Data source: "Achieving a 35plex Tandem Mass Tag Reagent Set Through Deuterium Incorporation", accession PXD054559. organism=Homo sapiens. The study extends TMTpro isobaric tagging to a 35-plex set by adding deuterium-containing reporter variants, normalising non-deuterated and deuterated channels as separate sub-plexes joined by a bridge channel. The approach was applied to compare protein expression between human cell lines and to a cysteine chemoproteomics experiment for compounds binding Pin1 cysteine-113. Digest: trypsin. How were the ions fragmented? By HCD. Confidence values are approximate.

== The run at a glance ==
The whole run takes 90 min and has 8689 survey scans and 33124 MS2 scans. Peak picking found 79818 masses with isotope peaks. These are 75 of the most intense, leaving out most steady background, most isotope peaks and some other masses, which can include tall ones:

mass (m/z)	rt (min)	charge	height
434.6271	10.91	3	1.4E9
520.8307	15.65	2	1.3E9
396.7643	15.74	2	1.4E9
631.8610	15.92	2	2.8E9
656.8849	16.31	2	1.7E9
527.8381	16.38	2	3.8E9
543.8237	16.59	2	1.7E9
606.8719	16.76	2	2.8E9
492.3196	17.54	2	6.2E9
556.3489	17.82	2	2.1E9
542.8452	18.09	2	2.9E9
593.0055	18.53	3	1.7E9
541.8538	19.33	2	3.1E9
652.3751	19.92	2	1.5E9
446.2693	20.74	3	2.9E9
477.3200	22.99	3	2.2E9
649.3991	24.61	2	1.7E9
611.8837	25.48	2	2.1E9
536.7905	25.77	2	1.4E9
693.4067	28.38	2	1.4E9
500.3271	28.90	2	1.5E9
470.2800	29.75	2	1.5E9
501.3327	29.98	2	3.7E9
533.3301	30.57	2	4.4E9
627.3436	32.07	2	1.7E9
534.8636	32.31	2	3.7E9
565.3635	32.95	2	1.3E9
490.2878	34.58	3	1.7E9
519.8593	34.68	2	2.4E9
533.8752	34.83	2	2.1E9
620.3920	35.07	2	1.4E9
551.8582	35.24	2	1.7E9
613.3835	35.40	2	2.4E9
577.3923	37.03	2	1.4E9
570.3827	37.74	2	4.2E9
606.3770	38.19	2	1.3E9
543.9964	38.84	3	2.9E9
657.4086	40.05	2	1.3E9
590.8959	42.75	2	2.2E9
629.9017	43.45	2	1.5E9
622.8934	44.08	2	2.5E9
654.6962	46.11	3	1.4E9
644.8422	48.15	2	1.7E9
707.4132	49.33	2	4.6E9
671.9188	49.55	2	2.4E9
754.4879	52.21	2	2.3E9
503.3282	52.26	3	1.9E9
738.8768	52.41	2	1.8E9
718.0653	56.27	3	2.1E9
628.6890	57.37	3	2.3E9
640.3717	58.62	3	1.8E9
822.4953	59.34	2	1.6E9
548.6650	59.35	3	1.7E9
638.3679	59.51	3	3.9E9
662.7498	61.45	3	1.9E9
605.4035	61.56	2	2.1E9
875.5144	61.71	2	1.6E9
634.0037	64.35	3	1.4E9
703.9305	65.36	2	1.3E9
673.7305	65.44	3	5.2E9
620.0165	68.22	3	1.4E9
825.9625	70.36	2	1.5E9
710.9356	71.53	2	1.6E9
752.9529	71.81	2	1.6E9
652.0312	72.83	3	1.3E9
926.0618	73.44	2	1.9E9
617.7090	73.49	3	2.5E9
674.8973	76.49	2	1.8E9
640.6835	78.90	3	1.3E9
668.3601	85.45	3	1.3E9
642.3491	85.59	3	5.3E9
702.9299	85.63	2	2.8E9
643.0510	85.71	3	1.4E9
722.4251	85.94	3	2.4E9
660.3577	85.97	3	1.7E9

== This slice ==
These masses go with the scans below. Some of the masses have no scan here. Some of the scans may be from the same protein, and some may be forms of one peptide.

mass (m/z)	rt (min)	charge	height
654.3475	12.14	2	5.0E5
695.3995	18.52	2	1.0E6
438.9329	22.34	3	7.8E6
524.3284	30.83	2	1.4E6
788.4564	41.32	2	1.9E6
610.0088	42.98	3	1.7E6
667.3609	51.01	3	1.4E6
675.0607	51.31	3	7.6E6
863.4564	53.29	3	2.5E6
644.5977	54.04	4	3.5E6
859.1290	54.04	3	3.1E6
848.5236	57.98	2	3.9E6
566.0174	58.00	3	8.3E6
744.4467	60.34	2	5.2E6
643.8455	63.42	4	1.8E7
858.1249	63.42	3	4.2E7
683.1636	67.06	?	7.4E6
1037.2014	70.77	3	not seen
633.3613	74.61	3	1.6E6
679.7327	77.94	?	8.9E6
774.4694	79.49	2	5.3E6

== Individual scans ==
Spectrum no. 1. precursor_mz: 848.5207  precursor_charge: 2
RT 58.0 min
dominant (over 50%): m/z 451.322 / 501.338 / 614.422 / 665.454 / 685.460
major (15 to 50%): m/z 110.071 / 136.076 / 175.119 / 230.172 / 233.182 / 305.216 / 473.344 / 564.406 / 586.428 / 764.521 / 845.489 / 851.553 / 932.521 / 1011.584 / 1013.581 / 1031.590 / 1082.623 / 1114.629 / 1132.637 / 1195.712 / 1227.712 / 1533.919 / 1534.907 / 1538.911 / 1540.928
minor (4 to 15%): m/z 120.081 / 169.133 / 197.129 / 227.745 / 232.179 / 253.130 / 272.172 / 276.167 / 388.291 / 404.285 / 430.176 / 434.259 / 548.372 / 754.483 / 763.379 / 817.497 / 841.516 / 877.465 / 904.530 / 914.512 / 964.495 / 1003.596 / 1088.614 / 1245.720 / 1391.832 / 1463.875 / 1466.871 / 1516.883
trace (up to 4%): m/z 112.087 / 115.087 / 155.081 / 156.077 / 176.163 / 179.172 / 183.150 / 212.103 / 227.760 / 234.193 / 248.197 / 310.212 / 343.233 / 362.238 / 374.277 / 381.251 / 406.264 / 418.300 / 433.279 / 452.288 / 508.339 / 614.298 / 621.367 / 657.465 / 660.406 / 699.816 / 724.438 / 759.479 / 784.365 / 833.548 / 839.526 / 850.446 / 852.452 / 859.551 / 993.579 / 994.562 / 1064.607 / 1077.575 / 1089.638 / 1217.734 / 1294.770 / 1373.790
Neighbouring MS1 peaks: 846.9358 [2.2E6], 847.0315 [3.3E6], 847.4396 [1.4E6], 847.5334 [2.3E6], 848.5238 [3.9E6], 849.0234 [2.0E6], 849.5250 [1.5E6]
Assignment: (+304.21)-PVIAC(+57.02)SVTIK(+304.21) (confidence 0.99)
Source protein: NHP2-like protein 1 (SNU13, P55769)
Assigned peaks:
- 305.216: intact tag
- 374.277: a1
- 451.322: y1
- 473.344: a2
- 501.338: b2
- 564.406: y2
- 586.428: a3
- 614.422: b3
- 657.465: a4
- 665.454: y3
- 685.460: b4
- 764.521: y4
- 817.497: a5
- 833.548: y5-H2O
- 845.489: b5
- 851.553: y5
- 904.530: a6
- 914.512: b6-H2O
- 932.521: b6
- 993.579: y6-H2O
- 994.562: y6-NH3
- 1003.596: a7
- 1011.584: y6
- 1013.581: b7-H2O
- 1031.590: b7
- 1064.607: y7-H2O
- 1082.623: y7
- 1114.629: b8-H2O
- 1132.637: b8
- 1195.712: y8
- 1217.734: a9
- 1227.712: b9-H2O
- 1245.720: b9
- 1294.770: y9

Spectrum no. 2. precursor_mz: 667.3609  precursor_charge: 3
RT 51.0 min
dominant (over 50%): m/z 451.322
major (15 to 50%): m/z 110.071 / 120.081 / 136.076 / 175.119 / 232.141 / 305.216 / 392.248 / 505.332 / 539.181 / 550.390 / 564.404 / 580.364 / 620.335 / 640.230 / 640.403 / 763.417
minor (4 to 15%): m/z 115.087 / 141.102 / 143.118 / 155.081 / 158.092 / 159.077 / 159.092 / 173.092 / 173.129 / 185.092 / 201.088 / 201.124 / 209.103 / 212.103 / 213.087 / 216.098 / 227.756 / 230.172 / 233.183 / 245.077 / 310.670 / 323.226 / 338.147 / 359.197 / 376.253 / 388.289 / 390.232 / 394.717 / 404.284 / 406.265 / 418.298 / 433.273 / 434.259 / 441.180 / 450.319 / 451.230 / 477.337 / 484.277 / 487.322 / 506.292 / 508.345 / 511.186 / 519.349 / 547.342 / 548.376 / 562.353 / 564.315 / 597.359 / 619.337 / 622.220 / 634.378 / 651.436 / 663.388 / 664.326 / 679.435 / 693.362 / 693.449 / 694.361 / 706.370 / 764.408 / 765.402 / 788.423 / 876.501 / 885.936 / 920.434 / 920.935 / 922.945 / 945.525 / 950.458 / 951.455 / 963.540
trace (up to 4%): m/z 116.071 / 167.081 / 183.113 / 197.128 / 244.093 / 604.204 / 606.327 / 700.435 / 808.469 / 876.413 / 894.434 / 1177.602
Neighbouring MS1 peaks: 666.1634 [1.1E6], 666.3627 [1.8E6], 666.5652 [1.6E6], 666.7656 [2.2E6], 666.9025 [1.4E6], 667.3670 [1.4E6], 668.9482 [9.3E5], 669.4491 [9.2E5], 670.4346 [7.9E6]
Assignment: AHELIEAEGIEDIEK(+304.21) (confidence 0.90)
Source protein: SAFB-like transcription modulator (SLTM, Q9NWH9)
Assigned peaks:
- 110.071: imm H
- 209.103: b2
- 305.216: intact tag
- 338.147: b3
- 451.230: b4
- 451.322: y1
- 562.353: y2-H2O
- 564.315: b5
- 580.364: y2
- 693.362: b6
- 693.449: y3
- 808.469: y4
- 950.458: b9

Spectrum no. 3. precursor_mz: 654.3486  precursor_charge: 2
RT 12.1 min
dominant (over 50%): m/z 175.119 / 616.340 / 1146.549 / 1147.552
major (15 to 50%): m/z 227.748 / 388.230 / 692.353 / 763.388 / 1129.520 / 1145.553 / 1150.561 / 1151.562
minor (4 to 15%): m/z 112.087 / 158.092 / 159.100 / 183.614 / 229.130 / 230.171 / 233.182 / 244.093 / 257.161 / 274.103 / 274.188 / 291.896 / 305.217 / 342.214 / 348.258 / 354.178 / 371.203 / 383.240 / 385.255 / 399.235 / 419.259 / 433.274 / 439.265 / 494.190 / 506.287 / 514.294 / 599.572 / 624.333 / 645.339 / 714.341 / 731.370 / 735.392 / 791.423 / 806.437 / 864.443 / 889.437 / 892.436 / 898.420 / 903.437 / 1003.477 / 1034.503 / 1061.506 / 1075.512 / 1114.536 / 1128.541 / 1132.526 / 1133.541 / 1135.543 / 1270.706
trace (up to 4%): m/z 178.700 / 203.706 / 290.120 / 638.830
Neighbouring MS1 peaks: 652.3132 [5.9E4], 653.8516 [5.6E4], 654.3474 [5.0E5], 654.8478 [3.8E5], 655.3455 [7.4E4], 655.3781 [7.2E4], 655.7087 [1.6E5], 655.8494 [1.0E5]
Assignment: (+304.21)-NSADVENVR (confidence 0.99)
Source protein: Transmembrane protein 131 (TMEM131, Q92545)
Assigned peaks:
- 112.087: imm R-NH3
- 158.092: y1-NH3
- 175.119: y1
- 257.161: y2-NH3
- 274.103: internal-SAD
- 274.188: y2
- 371.203: y3-NH3
- 388.230: y3
- 419.259: b1
- 506.287: b2
- 616.340: y5
- 645.339: parent-H2O^2+
- 692.353: b4
- 714.341: y6-NH3
- 731.370: y6
- 791.423: b5
- 889.437: y8
- 903.437: b6-NH3
- 1034.503: b7

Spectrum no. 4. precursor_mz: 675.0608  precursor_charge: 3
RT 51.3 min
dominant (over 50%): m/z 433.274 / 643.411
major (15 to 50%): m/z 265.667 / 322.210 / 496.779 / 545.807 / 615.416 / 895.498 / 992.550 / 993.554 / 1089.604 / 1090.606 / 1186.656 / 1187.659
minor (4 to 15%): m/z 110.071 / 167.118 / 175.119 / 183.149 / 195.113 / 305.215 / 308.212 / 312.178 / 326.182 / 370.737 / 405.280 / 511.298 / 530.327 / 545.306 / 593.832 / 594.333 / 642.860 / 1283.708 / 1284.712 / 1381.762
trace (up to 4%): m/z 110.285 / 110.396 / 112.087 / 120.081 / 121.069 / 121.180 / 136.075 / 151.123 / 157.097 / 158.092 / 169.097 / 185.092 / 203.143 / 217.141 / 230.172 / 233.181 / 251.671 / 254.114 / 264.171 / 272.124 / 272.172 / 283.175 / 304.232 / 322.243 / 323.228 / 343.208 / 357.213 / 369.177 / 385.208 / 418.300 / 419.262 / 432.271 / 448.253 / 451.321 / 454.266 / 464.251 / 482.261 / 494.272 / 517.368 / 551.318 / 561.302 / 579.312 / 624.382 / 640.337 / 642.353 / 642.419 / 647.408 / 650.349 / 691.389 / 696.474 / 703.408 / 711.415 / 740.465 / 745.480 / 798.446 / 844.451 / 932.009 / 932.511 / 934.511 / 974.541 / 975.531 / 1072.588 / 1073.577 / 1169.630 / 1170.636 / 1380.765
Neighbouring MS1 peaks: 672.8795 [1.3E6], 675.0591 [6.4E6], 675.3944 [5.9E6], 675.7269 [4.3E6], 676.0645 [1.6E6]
Assignment: (+304.21)-QPLPPPPPPSSIPAPAR (confidence 0.99)
Source protein: CDK2-associated and cullin domain-containing protein 1 (CACUL1, Q86Y37)
Assigned peaks:
- 112.087: imm R-NH3
- 157.097: internal-PS-CO
- 158.092: y1-NH3
- 167.118: internal-PP-CO
- 169.097: internal-PA
- 175.119: y1
- 185.092: internal-PS
- 195.113: internal-PP
- 254.114: internal-PSS-H2O
- 272.124: internal-PSS
- 305.215: intact tag
- 326.182: y3-NH3
- 343.208: y3
- 369.177: internal-PPSS
- 385.208: internal-PSSI
- 405.280: a1
- 433.274: b1
- 448.253: y9^2+
- 482.261: internal-PPSSI
- 494.272: y5-NH3
- 496.779: y10^2+
- 511.298: y5
- 530.327: b2
- 545.306: y11^2+
- 545.807: y11^2+ M+1
- 579.312: internal-PPPSSI
- 593.832: y12^2+
- 594.333: y12^2+ M+1
- 615.416: a3
- 624.382: y6
- 642.353: y13^2+
- 643.411: b3
- 711.415: y7
- 740.465: b4
- 798.446: y8
- 895.498: y9
- 974.541: y10-H2O
- 975.531: y10-NH3
- 992.550: y10
- 993.554: y10 M+1
- 1089.604: y11
- 1090.606: y11 M+1
- 1169.630: y12-NH3
- 1170.636: y12-NH3 M+1
- 1186.656: y12
- 1187.659: y12 M+1
- 1283.708: y13
- 1380.765: y14

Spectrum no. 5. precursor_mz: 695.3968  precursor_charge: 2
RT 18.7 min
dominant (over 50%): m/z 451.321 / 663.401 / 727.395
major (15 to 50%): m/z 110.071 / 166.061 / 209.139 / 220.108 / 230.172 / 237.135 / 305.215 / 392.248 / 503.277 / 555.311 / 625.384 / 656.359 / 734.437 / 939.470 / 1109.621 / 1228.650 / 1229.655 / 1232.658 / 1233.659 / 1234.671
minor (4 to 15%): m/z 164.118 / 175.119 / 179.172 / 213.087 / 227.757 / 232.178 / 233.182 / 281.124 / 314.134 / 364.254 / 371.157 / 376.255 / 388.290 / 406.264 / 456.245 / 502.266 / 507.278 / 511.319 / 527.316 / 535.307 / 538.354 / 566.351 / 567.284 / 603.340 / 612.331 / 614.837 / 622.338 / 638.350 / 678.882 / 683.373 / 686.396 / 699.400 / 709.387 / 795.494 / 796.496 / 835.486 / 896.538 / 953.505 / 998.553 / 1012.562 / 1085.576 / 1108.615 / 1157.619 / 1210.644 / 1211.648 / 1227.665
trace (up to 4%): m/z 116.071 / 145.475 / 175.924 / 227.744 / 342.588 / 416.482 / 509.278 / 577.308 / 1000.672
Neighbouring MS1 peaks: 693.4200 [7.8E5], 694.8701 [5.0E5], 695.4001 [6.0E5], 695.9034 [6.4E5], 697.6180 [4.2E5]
Assignment: (+304.21)-SYTAPDK(+304.21) (confidence 0.99)
Source protein: Microtubule cross-linking factor 2 (MTCL2, O94964)
Assigned peaks:
- 305.215: intact tag
- 364.254: a1
- 392.248: b1
- 451.321: y1
- 527.316: a2
- 555.311: b2
- 566.351: y2
- 638.350: b3-H2O
- 656.359: b3
- 663.401: y3
- 686.396: parent-H2O^2+
- 699.400: a4
- 709.387: b4-H2O
- 727.395: b4
- 734.437: y4
- 835.486: y5
- 939.470: b6
- 998.553: y6

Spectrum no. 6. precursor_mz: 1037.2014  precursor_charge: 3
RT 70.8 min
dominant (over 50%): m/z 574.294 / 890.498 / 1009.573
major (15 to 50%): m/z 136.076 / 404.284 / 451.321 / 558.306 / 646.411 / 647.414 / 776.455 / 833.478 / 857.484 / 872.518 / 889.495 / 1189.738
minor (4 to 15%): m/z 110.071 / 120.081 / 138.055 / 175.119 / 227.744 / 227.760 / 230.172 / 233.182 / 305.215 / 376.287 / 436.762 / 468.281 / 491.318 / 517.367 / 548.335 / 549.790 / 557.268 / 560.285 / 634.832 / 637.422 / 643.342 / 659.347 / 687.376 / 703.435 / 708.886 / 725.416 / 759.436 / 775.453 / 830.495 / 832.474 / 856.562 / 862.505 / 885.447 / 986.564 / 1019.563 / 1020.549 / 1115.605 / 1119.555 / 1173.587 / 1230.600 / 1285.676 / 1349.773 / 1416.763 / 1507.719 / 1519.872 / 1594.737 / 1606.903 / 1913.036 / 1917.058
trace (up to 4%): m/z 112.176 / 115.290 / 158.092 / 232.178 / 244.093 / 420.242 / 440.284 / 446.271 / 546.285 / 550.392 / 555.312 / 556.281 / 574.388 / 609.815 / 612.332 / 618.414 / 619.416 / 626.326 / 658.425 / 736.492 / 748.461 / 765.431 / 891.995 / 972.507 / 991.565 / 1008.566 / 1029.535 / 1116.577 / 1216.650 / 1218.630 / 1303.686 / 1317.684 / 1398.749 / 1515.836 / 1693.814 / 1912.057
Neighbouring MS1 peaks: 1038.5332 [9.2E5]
Assignment: (+304.21)-VSGPNLNETSIVSGGYGGSGDGLIPTGSGR (confidence 0.99)
Source protein: Arfaptin-2 (ARFIP2, P53365)
Assigned peaks:
- 136.076: imm Y
- 158.092: y1-NH3
- 175.119: y1
- 305.215: intact tag
- 376.287: a1
- 404.284: b1
- 420.242: y9-H2O^2+
- 491.318: b2
- 548.335: b3
- 549.790: y12-H2O^2+
- 556.281: y6-H2O
- 557.268: y6-NH3
- 574.294: y6
- 687.376: y7
- 759.436: b5
- 857.484: y9
- 872.518: b6
- 972.507: y10
- 986.564: b7
- 1029.535: y11
- 1115.605: b8
- 1116.577: y12
- 1119.555: y24^2+
- 1173.587: y13
- 1216.650: b9
- 1230.600: y14
- 1285.676: b10-H2O
- 1303.686: b10
- 1398.749: b11-H2O
- 1416.763: b11
- 1507.719: y17
- 1515.836: b12
- 1594.737: y18
- 1693.814: y19

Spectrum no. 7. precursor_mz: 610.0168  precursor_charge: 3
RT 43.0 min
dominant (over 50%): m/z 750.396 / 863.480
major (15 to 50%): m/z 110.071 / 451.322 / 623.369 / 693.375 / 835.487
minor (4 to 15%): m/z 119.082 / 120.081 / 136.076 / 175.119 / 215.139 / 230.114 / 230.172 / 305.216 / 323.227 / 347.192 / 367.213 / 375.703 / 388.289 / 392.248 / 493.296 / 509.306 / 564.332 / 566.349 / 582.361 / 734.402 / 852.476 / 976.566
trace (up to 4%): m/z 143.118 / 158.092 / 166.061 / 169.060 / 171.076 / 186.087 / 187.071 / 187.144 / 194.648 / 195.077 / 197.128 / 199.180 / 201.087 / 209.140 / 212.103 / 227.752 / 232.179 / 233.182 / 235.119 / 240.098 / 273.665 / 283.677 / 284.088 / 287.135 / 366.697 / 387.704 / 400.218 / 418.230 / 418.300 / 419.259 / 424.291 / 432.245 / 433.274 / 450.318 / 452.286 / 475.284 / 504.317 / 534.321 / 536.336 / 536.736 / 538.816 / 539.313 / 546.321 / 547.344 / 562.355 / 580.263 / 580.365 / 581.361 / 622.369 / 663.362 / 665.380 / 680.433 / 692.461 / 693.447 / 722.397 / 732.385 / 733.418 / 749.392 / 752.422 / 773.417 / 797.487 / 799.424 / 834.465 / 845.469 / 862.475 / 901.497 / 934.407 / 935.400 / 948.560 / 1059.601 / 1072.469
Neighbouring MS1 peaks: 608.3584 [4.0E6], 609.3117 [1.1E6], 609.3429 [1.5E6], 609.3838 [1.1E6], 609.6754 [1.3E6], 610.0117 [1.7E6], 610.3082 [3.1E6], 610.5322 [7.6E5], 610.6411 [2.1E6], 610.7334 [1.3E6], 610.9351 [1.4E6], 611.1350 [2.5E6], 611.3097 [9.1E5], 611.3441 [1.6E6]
Assignment: (+304.21)-STAEGLLTQGDK(+304.21) (confidence 0.99)
Source protein: 3-keto-steroid reductase/17-beta-hydroxysteroid dehydrogenase 7 (HSD17B7, P56937)
Assigned peaks:
- 158.092: internal-QG-CO
- 169.060: internal-EG-H2O
- 186.087: internal-QG
- 187.071: internal-EG
- 187.144: internal-LT-CO
- 197.128: internal-LT-H2O
- 201.087: internal-AE
- 212.103: internal-TQ-H2O
- 215.139: internal-LT
- 230.114: internal-TQ
- 283.677: y2^2+
- 287.135: internal-TQG
- 305.216: intact tag
- 367.213: y4-H2O^2+
- 392.248: b1
- 400.218: internal-LTQG
- 418.230: y5-NH3^2+
- 451.322: y1
- 475.284: b2-H2O
- 493.296: b2
- 536.336: a3
- 546.321: b3-H2O
- 564.332: b3
- 566.349: y2
- 623.369: y3
- 665.380: a4
- 693.375: b4
- 722.397: a5
- 732.385: b5-H2O
- 733.418: y4-H2O
- 734.402: y4-NH3
- 750.396: b5
- 834.465: y5-H2O
- 835.487: a6
- 845.469: b6-H2O
- 852.476: y5
- 863.480: b6
- 976.566: b7
- 1059.601: b8-H2O

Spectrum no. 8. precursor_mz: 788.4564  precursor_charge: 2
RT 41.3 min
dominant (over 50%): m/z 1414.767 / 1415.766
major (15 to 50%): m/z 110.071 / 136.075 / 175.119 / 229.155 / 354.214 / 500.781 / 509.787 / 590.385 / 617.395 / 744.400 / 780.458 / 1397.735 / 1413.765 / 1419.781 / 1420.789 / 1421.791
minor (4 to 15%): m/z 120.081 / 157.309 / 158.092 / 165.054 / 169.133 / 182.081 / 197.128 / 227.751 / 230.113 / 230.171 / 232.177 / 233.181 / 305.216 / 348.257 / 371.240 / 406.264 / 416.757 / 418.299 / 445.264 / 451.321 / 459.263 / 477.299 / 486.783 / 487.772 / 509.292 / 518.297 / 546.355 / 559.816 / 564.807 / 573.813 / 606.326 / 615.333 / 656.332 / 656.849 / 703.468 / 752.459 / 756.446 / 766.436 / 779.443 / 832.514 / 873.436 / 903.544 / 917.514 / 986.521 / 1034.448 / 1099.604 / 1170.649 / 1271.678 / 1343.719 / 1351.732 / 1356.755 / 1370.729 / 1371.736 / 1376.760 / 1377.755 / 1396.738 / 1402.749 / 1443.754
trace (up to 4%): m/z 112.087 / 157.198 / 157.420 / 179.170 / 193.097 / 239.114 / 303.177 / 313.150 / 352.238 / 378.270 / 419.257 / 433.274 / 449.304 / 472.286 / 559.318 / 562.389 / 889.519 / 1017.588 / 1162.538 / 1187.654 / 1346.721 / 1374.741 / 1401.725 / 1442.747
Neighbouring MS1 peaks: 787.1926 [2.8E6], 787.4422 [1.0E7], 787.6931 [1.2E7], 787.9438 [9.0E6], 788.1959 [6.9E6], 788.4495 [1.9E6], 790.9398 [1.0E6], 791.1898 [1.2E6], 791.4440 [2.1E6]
Assignment: (+304.21)-TALLEANSTPVR (confidence 0.99)
Source protein: Isoform 2 of Pleckstrin homology domain-containing family B member 1 (PLEKHB1, Q9UF11-2)
Assigned peaks:
- 112.087: imm R-NH3
- 158.092: y1-NH3
- 175.119: y1
- 305.216: intact tag
- 354.214: y3-NH3
- 371.240: y3
- 378.270: a1
- 406.264: b1
- 449.304: a2
- 472.286: y4
- 477.299: b2
- 559.318: y5
- 562.389: a3
- 590.385: b3
- 656.332: y6-NH3
- 703.468: b4
- 744.400: y7
- 779.443: parent-H2O^2+
- 832.514: b5
- 873.436: y8
- 903.544: b6
- 986.521: y9
- 1017.588: b7
- 1099.604: y10
- 1170.649: y11
- 1187.654: b9-H2O

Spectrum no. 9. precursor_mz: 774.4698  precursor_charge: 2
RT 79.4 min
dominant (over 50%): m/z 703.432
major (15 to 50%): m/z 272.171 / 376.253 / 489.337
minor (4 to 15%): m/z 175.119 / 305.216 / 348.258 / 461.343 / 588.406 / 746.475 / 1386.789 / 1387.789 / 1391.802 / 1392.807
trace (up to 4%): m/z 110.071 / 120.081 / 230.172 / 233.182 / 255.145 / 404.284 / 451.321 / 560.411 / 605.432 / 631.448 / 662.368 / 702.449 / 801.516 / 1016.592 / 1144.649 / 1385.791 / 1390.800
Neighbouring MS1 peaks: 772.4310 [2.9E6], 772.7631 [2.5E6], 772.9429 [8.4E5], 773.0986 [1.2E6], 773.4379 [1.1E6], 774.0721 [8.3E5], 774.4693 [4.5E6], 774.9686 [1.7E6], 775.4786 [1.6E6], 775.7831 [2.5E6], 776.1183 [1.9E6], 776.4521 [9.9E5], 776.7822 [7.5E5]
Assignment: (+304.21)-VQGLVISQMLR (confidence 0.90)
Source protein: Vacuolar protein sorting-associated protein 51 homolog (VPS51, Q9UID3)
Assigned peaks:
- 175.119: y1
- 305.216: intact tag
- 404.284: b1
- 702.449: b4
- 801.516: b5
- 1016.592: y9
- 1144.649: y10

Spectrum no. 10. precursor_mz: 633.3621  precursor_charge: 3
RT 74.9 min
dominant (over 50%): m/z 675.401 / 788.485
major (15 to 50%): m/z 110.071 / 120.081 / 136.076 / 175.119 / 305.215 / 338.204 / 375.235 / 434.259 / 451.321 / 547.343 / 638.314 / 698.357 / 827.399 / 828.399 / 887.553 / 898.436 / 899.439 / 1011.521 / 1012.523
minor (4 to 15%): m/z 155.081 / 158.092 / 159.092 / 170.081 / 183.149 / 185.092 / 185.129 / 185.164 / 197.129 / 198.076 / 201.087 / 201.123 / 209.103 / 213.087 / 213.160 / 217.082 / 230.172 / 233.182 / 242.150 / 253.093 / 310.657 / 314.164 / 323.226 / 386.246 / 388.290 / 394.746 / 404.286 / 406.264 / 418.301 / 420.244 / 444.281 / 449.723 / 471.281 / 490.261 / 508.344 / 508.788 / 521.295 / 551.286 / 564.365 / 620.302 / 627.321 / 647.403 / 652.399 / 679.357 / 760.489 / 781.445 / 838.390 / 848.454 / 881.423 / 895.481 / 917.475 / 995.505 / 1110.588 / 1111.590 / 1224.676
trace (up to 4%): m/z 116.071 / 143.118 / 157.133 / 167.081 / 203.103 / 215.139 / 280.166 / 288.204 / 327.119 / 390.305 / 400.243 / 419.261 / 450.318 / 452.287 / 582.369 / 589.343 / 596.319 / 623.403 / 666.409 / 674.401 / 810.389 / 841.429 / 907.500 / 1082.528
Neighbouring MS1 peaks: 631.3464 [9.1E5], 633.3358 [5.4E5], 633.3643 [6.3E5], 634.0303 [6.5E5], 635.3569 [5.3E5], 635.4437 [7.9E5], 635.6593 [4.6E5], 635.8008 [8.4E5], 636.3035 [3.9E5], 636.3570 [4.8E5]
Assignment: (+304.21)-ELQLVLAEAHDSLR (confidence 0.99)
Source protein: Microtubule cross-linking factor 2 (MTCL2, O94964)
Assigned peaks:
- 110.071: imm H
- 157.133: internal-LA-CO
- 158.092: y1-NH3
- 175.119: y1
- 185.129: internal-LA
- 185.164: internal-LV-CO
- 201.087: internal-AE
- 201.123: internal-SL
- 209.103: internal-AH
- 213.160: internal-LV
- 242.150: internal-LQ
- 253.093: internal-HD
- 288.204: y2
- 305.215: intact tag
- 314.164: y5^2+
- 375.235: y3
- 406.264: a1
- 434.259: b1
- 449.723: y8^2+
- 490.261: y4
- 547.343: b2
- 627.321: y5
- 647.403: a3
- 675.401: b3
- 698.357: y6
- 760.489: a4
- 788.485: b4
- 827.399: y7
- 887.553: b5
- 898.436: y8
- 899.439: y8 M+1
- 1011.521: y9
- 1110.588: y10

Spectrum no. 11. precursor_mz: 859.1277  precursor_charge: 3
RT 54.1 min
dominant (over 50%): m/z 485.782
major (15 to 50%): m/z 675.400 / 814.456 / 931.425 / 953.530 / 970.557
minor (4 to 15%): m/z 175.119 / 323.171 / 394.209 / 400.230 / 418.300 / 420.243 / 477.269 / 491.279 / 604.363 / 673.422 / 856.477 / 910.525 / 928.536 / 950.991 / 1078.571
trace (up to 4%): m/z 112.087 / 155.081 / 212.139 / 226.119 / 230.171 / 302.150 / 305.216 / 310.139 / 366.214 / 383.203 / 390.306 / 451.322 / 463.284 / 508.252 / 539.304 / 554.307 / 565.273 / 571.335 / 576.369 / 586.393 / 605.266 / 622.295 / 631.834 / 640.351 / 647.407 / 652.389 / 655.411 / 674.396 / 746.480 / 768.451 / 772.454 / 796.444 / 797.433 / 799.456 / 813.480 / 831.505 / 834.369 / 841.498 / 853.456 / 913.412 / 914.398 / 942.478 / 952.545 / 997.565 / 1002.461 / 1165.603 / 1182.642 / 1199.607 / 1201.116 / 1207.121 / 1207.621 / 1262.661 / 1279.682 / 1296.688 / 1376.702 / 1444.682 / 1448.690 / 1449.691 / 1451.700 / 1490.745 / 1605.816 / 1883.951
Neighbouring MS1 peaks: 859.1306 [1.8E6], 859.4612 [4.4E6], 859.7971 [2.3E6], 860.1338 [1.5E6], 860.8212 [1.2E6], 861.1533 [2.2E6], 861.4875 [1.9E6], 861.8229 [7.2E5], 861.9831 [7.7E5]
Assignment: (+304.21)-DALAPPQANGGPPDPGFLRPQR (confidence 0.99)
Source protein: Myotubularin-related protein 5 (SBF1, O95248)
Assigned peaks:
- 112.087: imm R-NH3
- 155.081: internal-GP
- 175.119: y1
- 226.119: internal-PQ
- 302.150: internal-PGF
- 305.216: intact tag
- 310.139: internal-PPD
- 323.171: internal-PPQ
- 383.203: y3-NH3
- 394.209: internal-APPQ
- 400.230: y3
- 420.243: b1
- 463.284: a2
- 477.269: y8-NH3^2+
- 485.782: y8^2+
- 491.279: b2
- 508.252: internal-PPQAN
- 539.304: y4-NH3
- 565.273: internal-PPQANG
- 571.335: internal-PGFLR
- 576.369: a3
- 604.363: b3
- 631.834: y11-NH3^2+
- 640.351: y11^2+
- 647.407: a4
- 652.389: y5-NH3
- 675.400: b4
- 772.454: b5
- 799.456: y6-NH3
- 853.456: parent-NH3^3+
- 856.477: y7-NH3
- 942.478: y18-NH3^2+
- 950.991: y18^2+
- 953.530: y8-NH3
- 970.557: y8
- 997.565: b7
- 1078.571: y21^2+
- 1182.642: b9
- 1262.661: y11-NH3
- 1279.682: y11
- 1296.688: b11
- 1376.702: b12-NH3
- 1490.745: y14-NH3
- 1605.816: b14
- 1883.951: y18-NH3

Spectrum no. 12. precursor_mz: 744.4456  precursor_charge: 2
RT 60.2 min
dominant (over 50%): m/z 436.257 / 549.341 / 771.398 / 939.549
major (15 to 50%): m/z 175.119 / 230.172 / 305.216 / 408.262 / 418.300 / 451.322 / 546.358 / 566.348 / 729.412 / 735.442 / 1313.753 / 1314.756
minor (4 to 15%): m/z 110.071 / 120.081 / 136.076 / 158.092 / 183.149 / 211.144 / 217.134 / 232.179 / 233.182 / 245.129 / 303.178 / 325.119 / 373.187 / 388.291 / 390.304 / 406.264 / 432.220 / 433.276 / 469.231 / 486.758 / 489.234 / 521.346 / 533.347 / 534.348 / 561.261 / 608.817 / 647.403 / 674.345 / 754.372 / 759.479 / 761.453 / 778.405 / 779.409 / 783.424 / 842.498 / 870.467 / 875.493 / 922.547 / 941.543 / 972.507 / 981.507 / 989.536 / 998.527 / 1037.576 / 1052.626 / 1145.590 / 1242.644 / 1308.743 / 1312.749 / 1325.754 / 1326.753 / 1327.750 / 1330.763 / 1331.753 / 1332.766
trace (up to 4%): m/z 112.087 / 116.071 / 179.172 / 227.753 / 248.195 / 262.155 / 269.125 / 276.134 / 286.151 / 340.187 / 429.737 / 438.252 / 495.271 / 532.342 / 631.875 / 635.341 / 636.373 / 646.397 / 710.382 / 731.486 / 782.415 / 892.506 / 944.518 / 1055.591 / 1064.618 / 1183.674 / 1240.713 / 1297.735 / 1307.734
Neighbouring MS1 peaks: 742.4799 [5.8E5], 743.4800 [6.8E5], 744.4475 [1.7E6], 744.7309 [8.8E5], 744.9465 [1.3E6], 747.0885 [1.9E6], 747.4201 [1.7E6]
Assignment: (+304.21)-MIPLYDK(+304.21) (confidence 0.99)
Source protein: BOS complex subunit NOMO1 (NOMO1, Q15155) (or a close relative)
Assigned peaks:
- 136.076: imm Y
- 305.216: intact tag
- 408.262: a1
- 436.257: b1
- 451.322: y1
- 489.234: internal-PLYD
- 521.346: a2
- 549.341: b2
- 566.348: y2
- 646.397: b3
- 729.412: y3
- 731.486: a4
- 735.442: parent-H2O^2+
- 759.479: b4
- 842.498: y4
- 922.547: b5
- 939.549: y5
- 1037.576: b6
- 1052.626: y6

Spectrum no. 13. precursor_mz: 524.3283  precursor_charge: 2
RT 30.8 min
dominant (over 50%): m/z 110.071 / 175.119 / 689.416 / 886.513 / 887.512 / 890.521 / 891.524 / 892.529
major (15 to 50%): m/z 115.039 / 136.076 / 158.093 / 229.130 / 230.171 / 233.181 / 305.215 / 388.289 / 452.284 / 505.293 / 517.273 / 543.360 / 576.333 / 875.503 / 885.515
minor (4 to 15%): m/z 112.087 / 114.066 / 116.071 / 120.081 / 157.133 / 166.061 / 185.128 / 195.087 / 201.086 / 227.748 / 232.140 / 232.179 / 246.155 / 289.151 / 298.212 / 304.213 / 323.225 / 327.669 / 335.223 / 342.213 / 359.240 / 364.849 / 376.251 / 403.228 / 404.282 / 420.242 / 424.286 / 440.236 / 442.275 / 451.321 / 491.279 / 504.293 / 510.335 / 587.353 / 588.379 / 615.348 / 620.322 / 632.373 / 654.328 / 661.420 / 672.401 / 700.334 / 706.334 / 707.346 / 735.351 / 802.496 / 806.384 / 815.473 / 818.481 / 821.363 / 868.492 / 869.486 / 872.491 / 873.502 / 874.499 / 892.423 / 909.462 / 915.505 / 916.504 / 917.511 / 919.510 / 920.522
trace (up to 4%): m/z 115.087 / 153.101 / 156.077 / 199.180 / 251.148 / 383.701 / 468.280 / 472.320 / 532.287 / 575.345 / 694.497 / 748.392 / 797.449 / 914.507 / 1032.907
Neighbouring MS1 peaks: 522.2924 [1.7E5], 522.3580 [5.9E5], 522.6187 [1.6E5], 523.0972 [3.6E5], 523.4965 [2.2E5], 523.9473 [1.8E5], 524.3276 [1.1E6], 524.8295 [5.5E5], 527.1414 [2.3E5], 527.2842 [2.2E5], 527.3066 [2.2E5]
Assignment: (+304.21)-AEALLAR (confidence 0.85)
Source protein: Leukocyte receptor cluster member 1 (LENG1, Q96BZ8)
Assigned peaks:
- 112.087: imm R-NH3
- 158.093: y1-NH3
- 175.119: y1
- 229.130: y2-NH3
- 246.155: y2
- 298.212: internal-ALL
- 305.215: intact tag
- 342.213: y3-NH3
- 359.240: y3
- 376.251: b1
- 472.320: y4
- 505.293: b2
- 543.360: y5
- 576.333: b3
- 661.420: a4
- 672.401: y6
- 689.416: b4
- 802.496: b5

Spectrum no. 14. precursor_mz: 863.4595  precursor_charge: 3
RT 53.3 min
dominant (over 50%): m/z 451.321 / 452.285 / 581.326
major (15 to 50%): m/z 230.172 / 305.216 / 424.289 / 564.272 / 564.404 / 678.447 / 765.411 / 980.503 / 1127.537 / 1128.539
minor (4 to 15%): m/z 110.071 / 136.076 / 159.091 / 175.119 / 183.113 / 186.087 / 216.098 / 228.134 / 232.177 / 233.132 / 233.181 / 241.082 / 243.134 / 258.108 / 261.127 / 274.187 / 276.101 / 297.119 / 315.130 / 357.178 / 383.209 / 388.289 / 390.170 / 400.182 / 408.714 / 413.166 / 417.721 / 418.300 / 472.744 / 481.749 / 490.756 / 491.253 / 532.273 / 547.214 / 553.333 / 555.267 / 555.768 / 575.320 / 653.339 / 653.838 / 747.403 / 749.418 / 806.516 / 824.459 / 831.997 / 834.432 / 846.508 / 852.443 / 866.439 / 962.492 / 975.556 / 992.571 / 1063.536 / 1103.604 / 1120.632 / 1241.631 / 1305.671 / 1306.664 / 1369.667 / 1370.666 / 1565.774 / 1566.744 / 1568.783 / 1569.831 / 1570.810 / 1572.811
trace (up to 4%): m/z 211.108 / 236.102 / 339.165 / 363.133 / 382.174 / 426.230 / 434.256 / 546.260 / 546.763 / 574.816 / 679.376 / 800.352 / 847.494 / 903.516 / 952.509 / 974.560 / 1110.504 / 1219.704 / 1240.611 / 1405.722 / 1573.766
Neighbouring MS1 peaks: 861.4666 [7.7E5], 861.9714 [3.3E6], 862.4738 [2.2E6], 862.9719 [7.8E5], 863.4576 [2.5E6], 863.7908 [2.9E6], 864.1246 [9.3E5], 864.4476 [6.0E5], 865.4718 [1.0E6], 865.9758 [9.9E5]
Assignment: (+304.21)-FEPSSQM(+15.99)IEVQEGQNLK(+304.21) (confidence 0.99)
Source protein: BOS complex subunit NOMO1 (NOMO1, Q15155) (or a close relative)
Assigned peaks:
- 186.087: internal-GQ
- 216.098: internal-SQ
- 228.134: internal-VQ
- 233.132: internal-M(+15.99)I-CO
- 243.134: internal-IE
- 258.108: internal-QE
- 261.127: internal-M(+15.99)I
- 276.101: internal-QM(+15.99)
- 297.119: internal-QEG-H2O
- 305.216: intact tag
- 315.130: internal-QEG
- 339.165: internal-EVQ-H2O
- 357.178: internal-EVQ
- 363.133: internal-SQM(+15.99)
- 390.170: internal-M(+15.99)IE
- 400.182: internal-PSSQ
- 424.289: a1
- 451.321: y1
- 452.285: b1
- 553.333: a2
- 564.404: y2
- 581.326: b2
- 678.447: y3
- 747.403: b4-H2O
- 765.411: b4
- 834.432: b5-H2O
- 846.508: y5-NH3
- 852.443: b5
- 952.509: a6
- 962.492: b6-H2O
- 974.560: y6-H2O
- 980.503: b6
- 992.571: y6
- 1063.536: b7-CH4SO
- 1103.604: y7-NH3
- 1110.504: b7-NH3
- 1120.632: y7
- 1127.537: b7
- 1128.539: b7 M+1
- 1219.704: y8
- 1305.671: b9-CH4SO
- 1306.664: b9-CH4SO M+1
- 1369.667: b9
- 1370.666: b9 M+1

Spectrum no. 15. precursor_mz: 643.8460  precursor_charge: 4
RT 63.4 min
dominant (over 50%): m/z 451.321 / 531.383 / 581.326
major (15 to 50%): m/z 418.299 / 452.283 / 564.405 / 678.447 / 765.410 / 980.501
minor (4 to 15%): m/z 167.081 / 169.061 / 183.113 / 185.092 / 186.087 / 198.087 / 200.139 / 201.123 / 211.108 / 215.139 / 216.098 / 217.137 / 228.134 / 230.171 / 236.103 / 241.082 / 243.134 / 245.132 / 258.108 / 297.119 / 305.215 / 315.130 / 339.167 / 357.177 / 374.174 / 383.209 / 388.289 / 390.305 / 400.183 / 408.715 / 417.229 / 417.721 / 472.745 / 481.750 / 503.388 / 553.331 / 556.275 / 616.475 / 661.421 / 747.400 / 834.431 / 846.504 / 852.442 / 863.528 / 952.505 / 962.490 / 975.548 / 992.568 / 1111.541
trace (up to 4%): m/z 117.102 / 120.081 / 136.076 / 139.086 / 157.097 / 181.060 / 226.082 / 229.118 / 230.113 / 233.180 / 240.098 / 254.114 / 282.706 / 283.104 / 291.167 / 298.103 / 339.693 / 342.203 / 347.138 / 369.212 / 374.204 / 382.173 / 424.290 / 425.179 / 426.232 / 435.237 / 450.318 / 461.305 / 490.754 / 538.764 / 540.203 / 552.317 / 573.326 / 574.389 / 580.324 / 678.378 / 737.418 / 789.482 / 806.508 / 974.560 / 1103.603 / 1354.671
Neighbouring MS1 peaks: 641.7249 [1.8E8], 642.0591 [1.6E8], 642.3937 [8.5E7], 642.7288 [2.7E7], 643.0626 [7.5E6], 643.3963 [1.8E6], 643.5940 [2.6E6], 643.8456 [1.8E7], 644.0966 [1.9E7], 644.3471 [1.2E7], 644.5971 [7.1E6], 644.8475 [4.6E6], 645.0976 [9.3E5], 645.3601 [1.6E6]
Against scan 14, this peptide measures about 16.00 Da lighter. Recurring here: that scan's b2, b4, b5, b6, y1, y2, y3 and y6. Shifted by that mass: that scan's b7 to 1111.541.
Assignment: (+304.21)-FEPSSQMIEVQEGQNLK(+304.21) (confidence 0.99)
Source protein: BOS complex subunit NOMO1 (NOMO1, Q15155) (or a close relative)
Assigned peaks:
- 120.081: imm F
- 157.097: internal-PS-CO
- 167.081: internal-PS-H2O
- 185.092: internal-PS
- 186.087: internal-GQ
- 198.087: internal-SQ-H2O
- 200.139: internal-VQ-CO
- 201.123: internal-EV-CO
- 211.108: internal-EV-H2O
- 215.139: internal-IE-CO
- 216.098: internal-SQ
- 217.137: internal-MI-CO
- 228.134: internal-VQ
- 229.118: internal-EV
- 230.113: internal-QE-CO
- 240.098: internal-QE-H2O
- 243.134: internal-IE
- 245.132: internal-MI
- 258.108: internal-QE
- 282.706: y2^2+
- 297.119: internal-QEG-H2O
- 305.215: intact tag
- 315.130: internal-QEG
- 339.167: internal-EVQ-H2O
- 342.203: internal-IEV
- 347.138: internal-SQM
- 357.177: internal-EVQ
- 374.174: internal-MIE
- 400.183: internal-PSSQ
- 424.290: a1
- 451.321: y1
- 452.283: b1
- 553.331: a2
- 564.405: y2
- 581.326: b2
- 661.421: y3-NH3
- 678.378: b3
- 678.447: y3
- 737.418: a4
- 747.400: b4-H2O
- 765.410: b4
- 789.482: y4-NH3
- 806.508: y4
- 834.431: b5-H2O
- 846.504: y5-NH3
- 852.442: b5
- 863.528: y5
- 952.505: a6
- 962.490: b6-H2O
- 974.560: y6-H2O
- 975.548: y6-NH3
- 980.501: b6
- 992.568: y6
- 1103.603: y7-NH3
- 1111.541: b7

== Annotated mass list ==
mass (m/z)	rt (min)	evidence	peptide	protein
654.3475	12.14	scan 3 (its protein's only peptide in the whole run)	(+304.21)-NSADVENVR	TMEM131 (rests on one peptide)
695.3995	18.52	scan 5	(+304.21)-SYTAPDK(+304.21)	MTCL2
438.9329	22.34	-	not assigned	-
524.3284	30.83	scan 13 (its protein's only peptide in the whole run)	(+304.21)-AEALLAR	LENG1 (rests on one peptide)
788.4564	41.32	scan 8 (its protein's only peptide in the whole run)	(+304.21)-TALLEANSTPVR	PLEKHB1 (rests on one peptide)
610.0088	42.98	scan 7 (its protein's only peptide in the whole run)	(+304.21)-STAEGLLTQGDK(+304.21)	HSD17B7 (rests on one peptide)
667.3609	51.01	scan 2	AHELIEAEGIEDIEK(+304.21)	SLTM
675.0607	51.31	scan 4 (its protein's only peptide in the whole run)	(+304.21)-QPLPPPPPPSSIPAPAR	CACUL1 (rests on one peptide)
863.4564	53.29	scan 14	(+304.21)-FEPSSQM(+15.99)IEVQEGQNLK(+304.21)	NOMO1 (or a close relative)
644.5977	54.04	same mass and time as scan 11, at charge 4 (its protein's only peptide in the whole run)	(+304.21)-DALAPPQANGGPPDPGFLRPQR	SBF1 (rests on one peptide)
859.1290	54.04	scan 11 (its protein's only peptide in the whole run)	(+304.21)-DALAPPQANGGPPDPGFLRPQR	SBF1 (rests on one peptide)
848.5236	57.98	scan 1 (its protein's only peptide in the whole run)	(+304.21)-PVIAC(+57.02)SVTIK(+304.21)	SNU13 (rests on one peptide)
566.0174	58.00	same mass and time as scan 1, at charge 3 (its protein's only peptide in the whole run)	(+304.21)-PVIAC(+57.02)SVTIK(+304.21)	SNU13 (rests on one peptide)
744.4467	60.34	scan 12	(+304.21)-MIPLYDK(+304.21)	NOMO1 (or a close relative)
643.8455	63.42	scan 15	(+304.21)-FEPSSQMIEVQEGQNLK(+304.21)	NOMO1 (or a close relative)
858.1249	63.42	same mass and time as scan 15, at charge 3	(+304.21)-FEPSSQMIEVQEGQNLK(+304.21)	NOMO1 (or a close relative)
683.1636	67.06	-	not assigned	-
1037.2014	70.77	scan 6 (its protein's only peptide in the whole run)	(+304.21)-VSGPNLNETSIVSGGYGGSGDGLIPTGSGR	ARFIP2 (rests on one peptide)
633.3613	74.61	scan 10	(+304.21)-ELQLVLAEAHDSLR	MTCL2
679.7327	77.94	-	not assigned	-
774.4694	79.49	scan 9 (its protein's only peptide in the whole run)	(+304.21)-VQGLVISQMLR	VPS51 (rests on one peptide)

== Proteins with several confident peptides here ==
- Scans 5 and 10: 2 peptides of Microtubule cross-linking factor 2 (MTCL2, O94964). These scans cover residues 822-835 and 1241-1247 of its 1661 residues.
- Scans 12, 14 and 15: 2 peptides of BOS complex subunit NOMO1 (NOMO1, Q15155). These scans cover residues 79-85 and 935-951 of its 1222 residues. Each could also come from a close relative.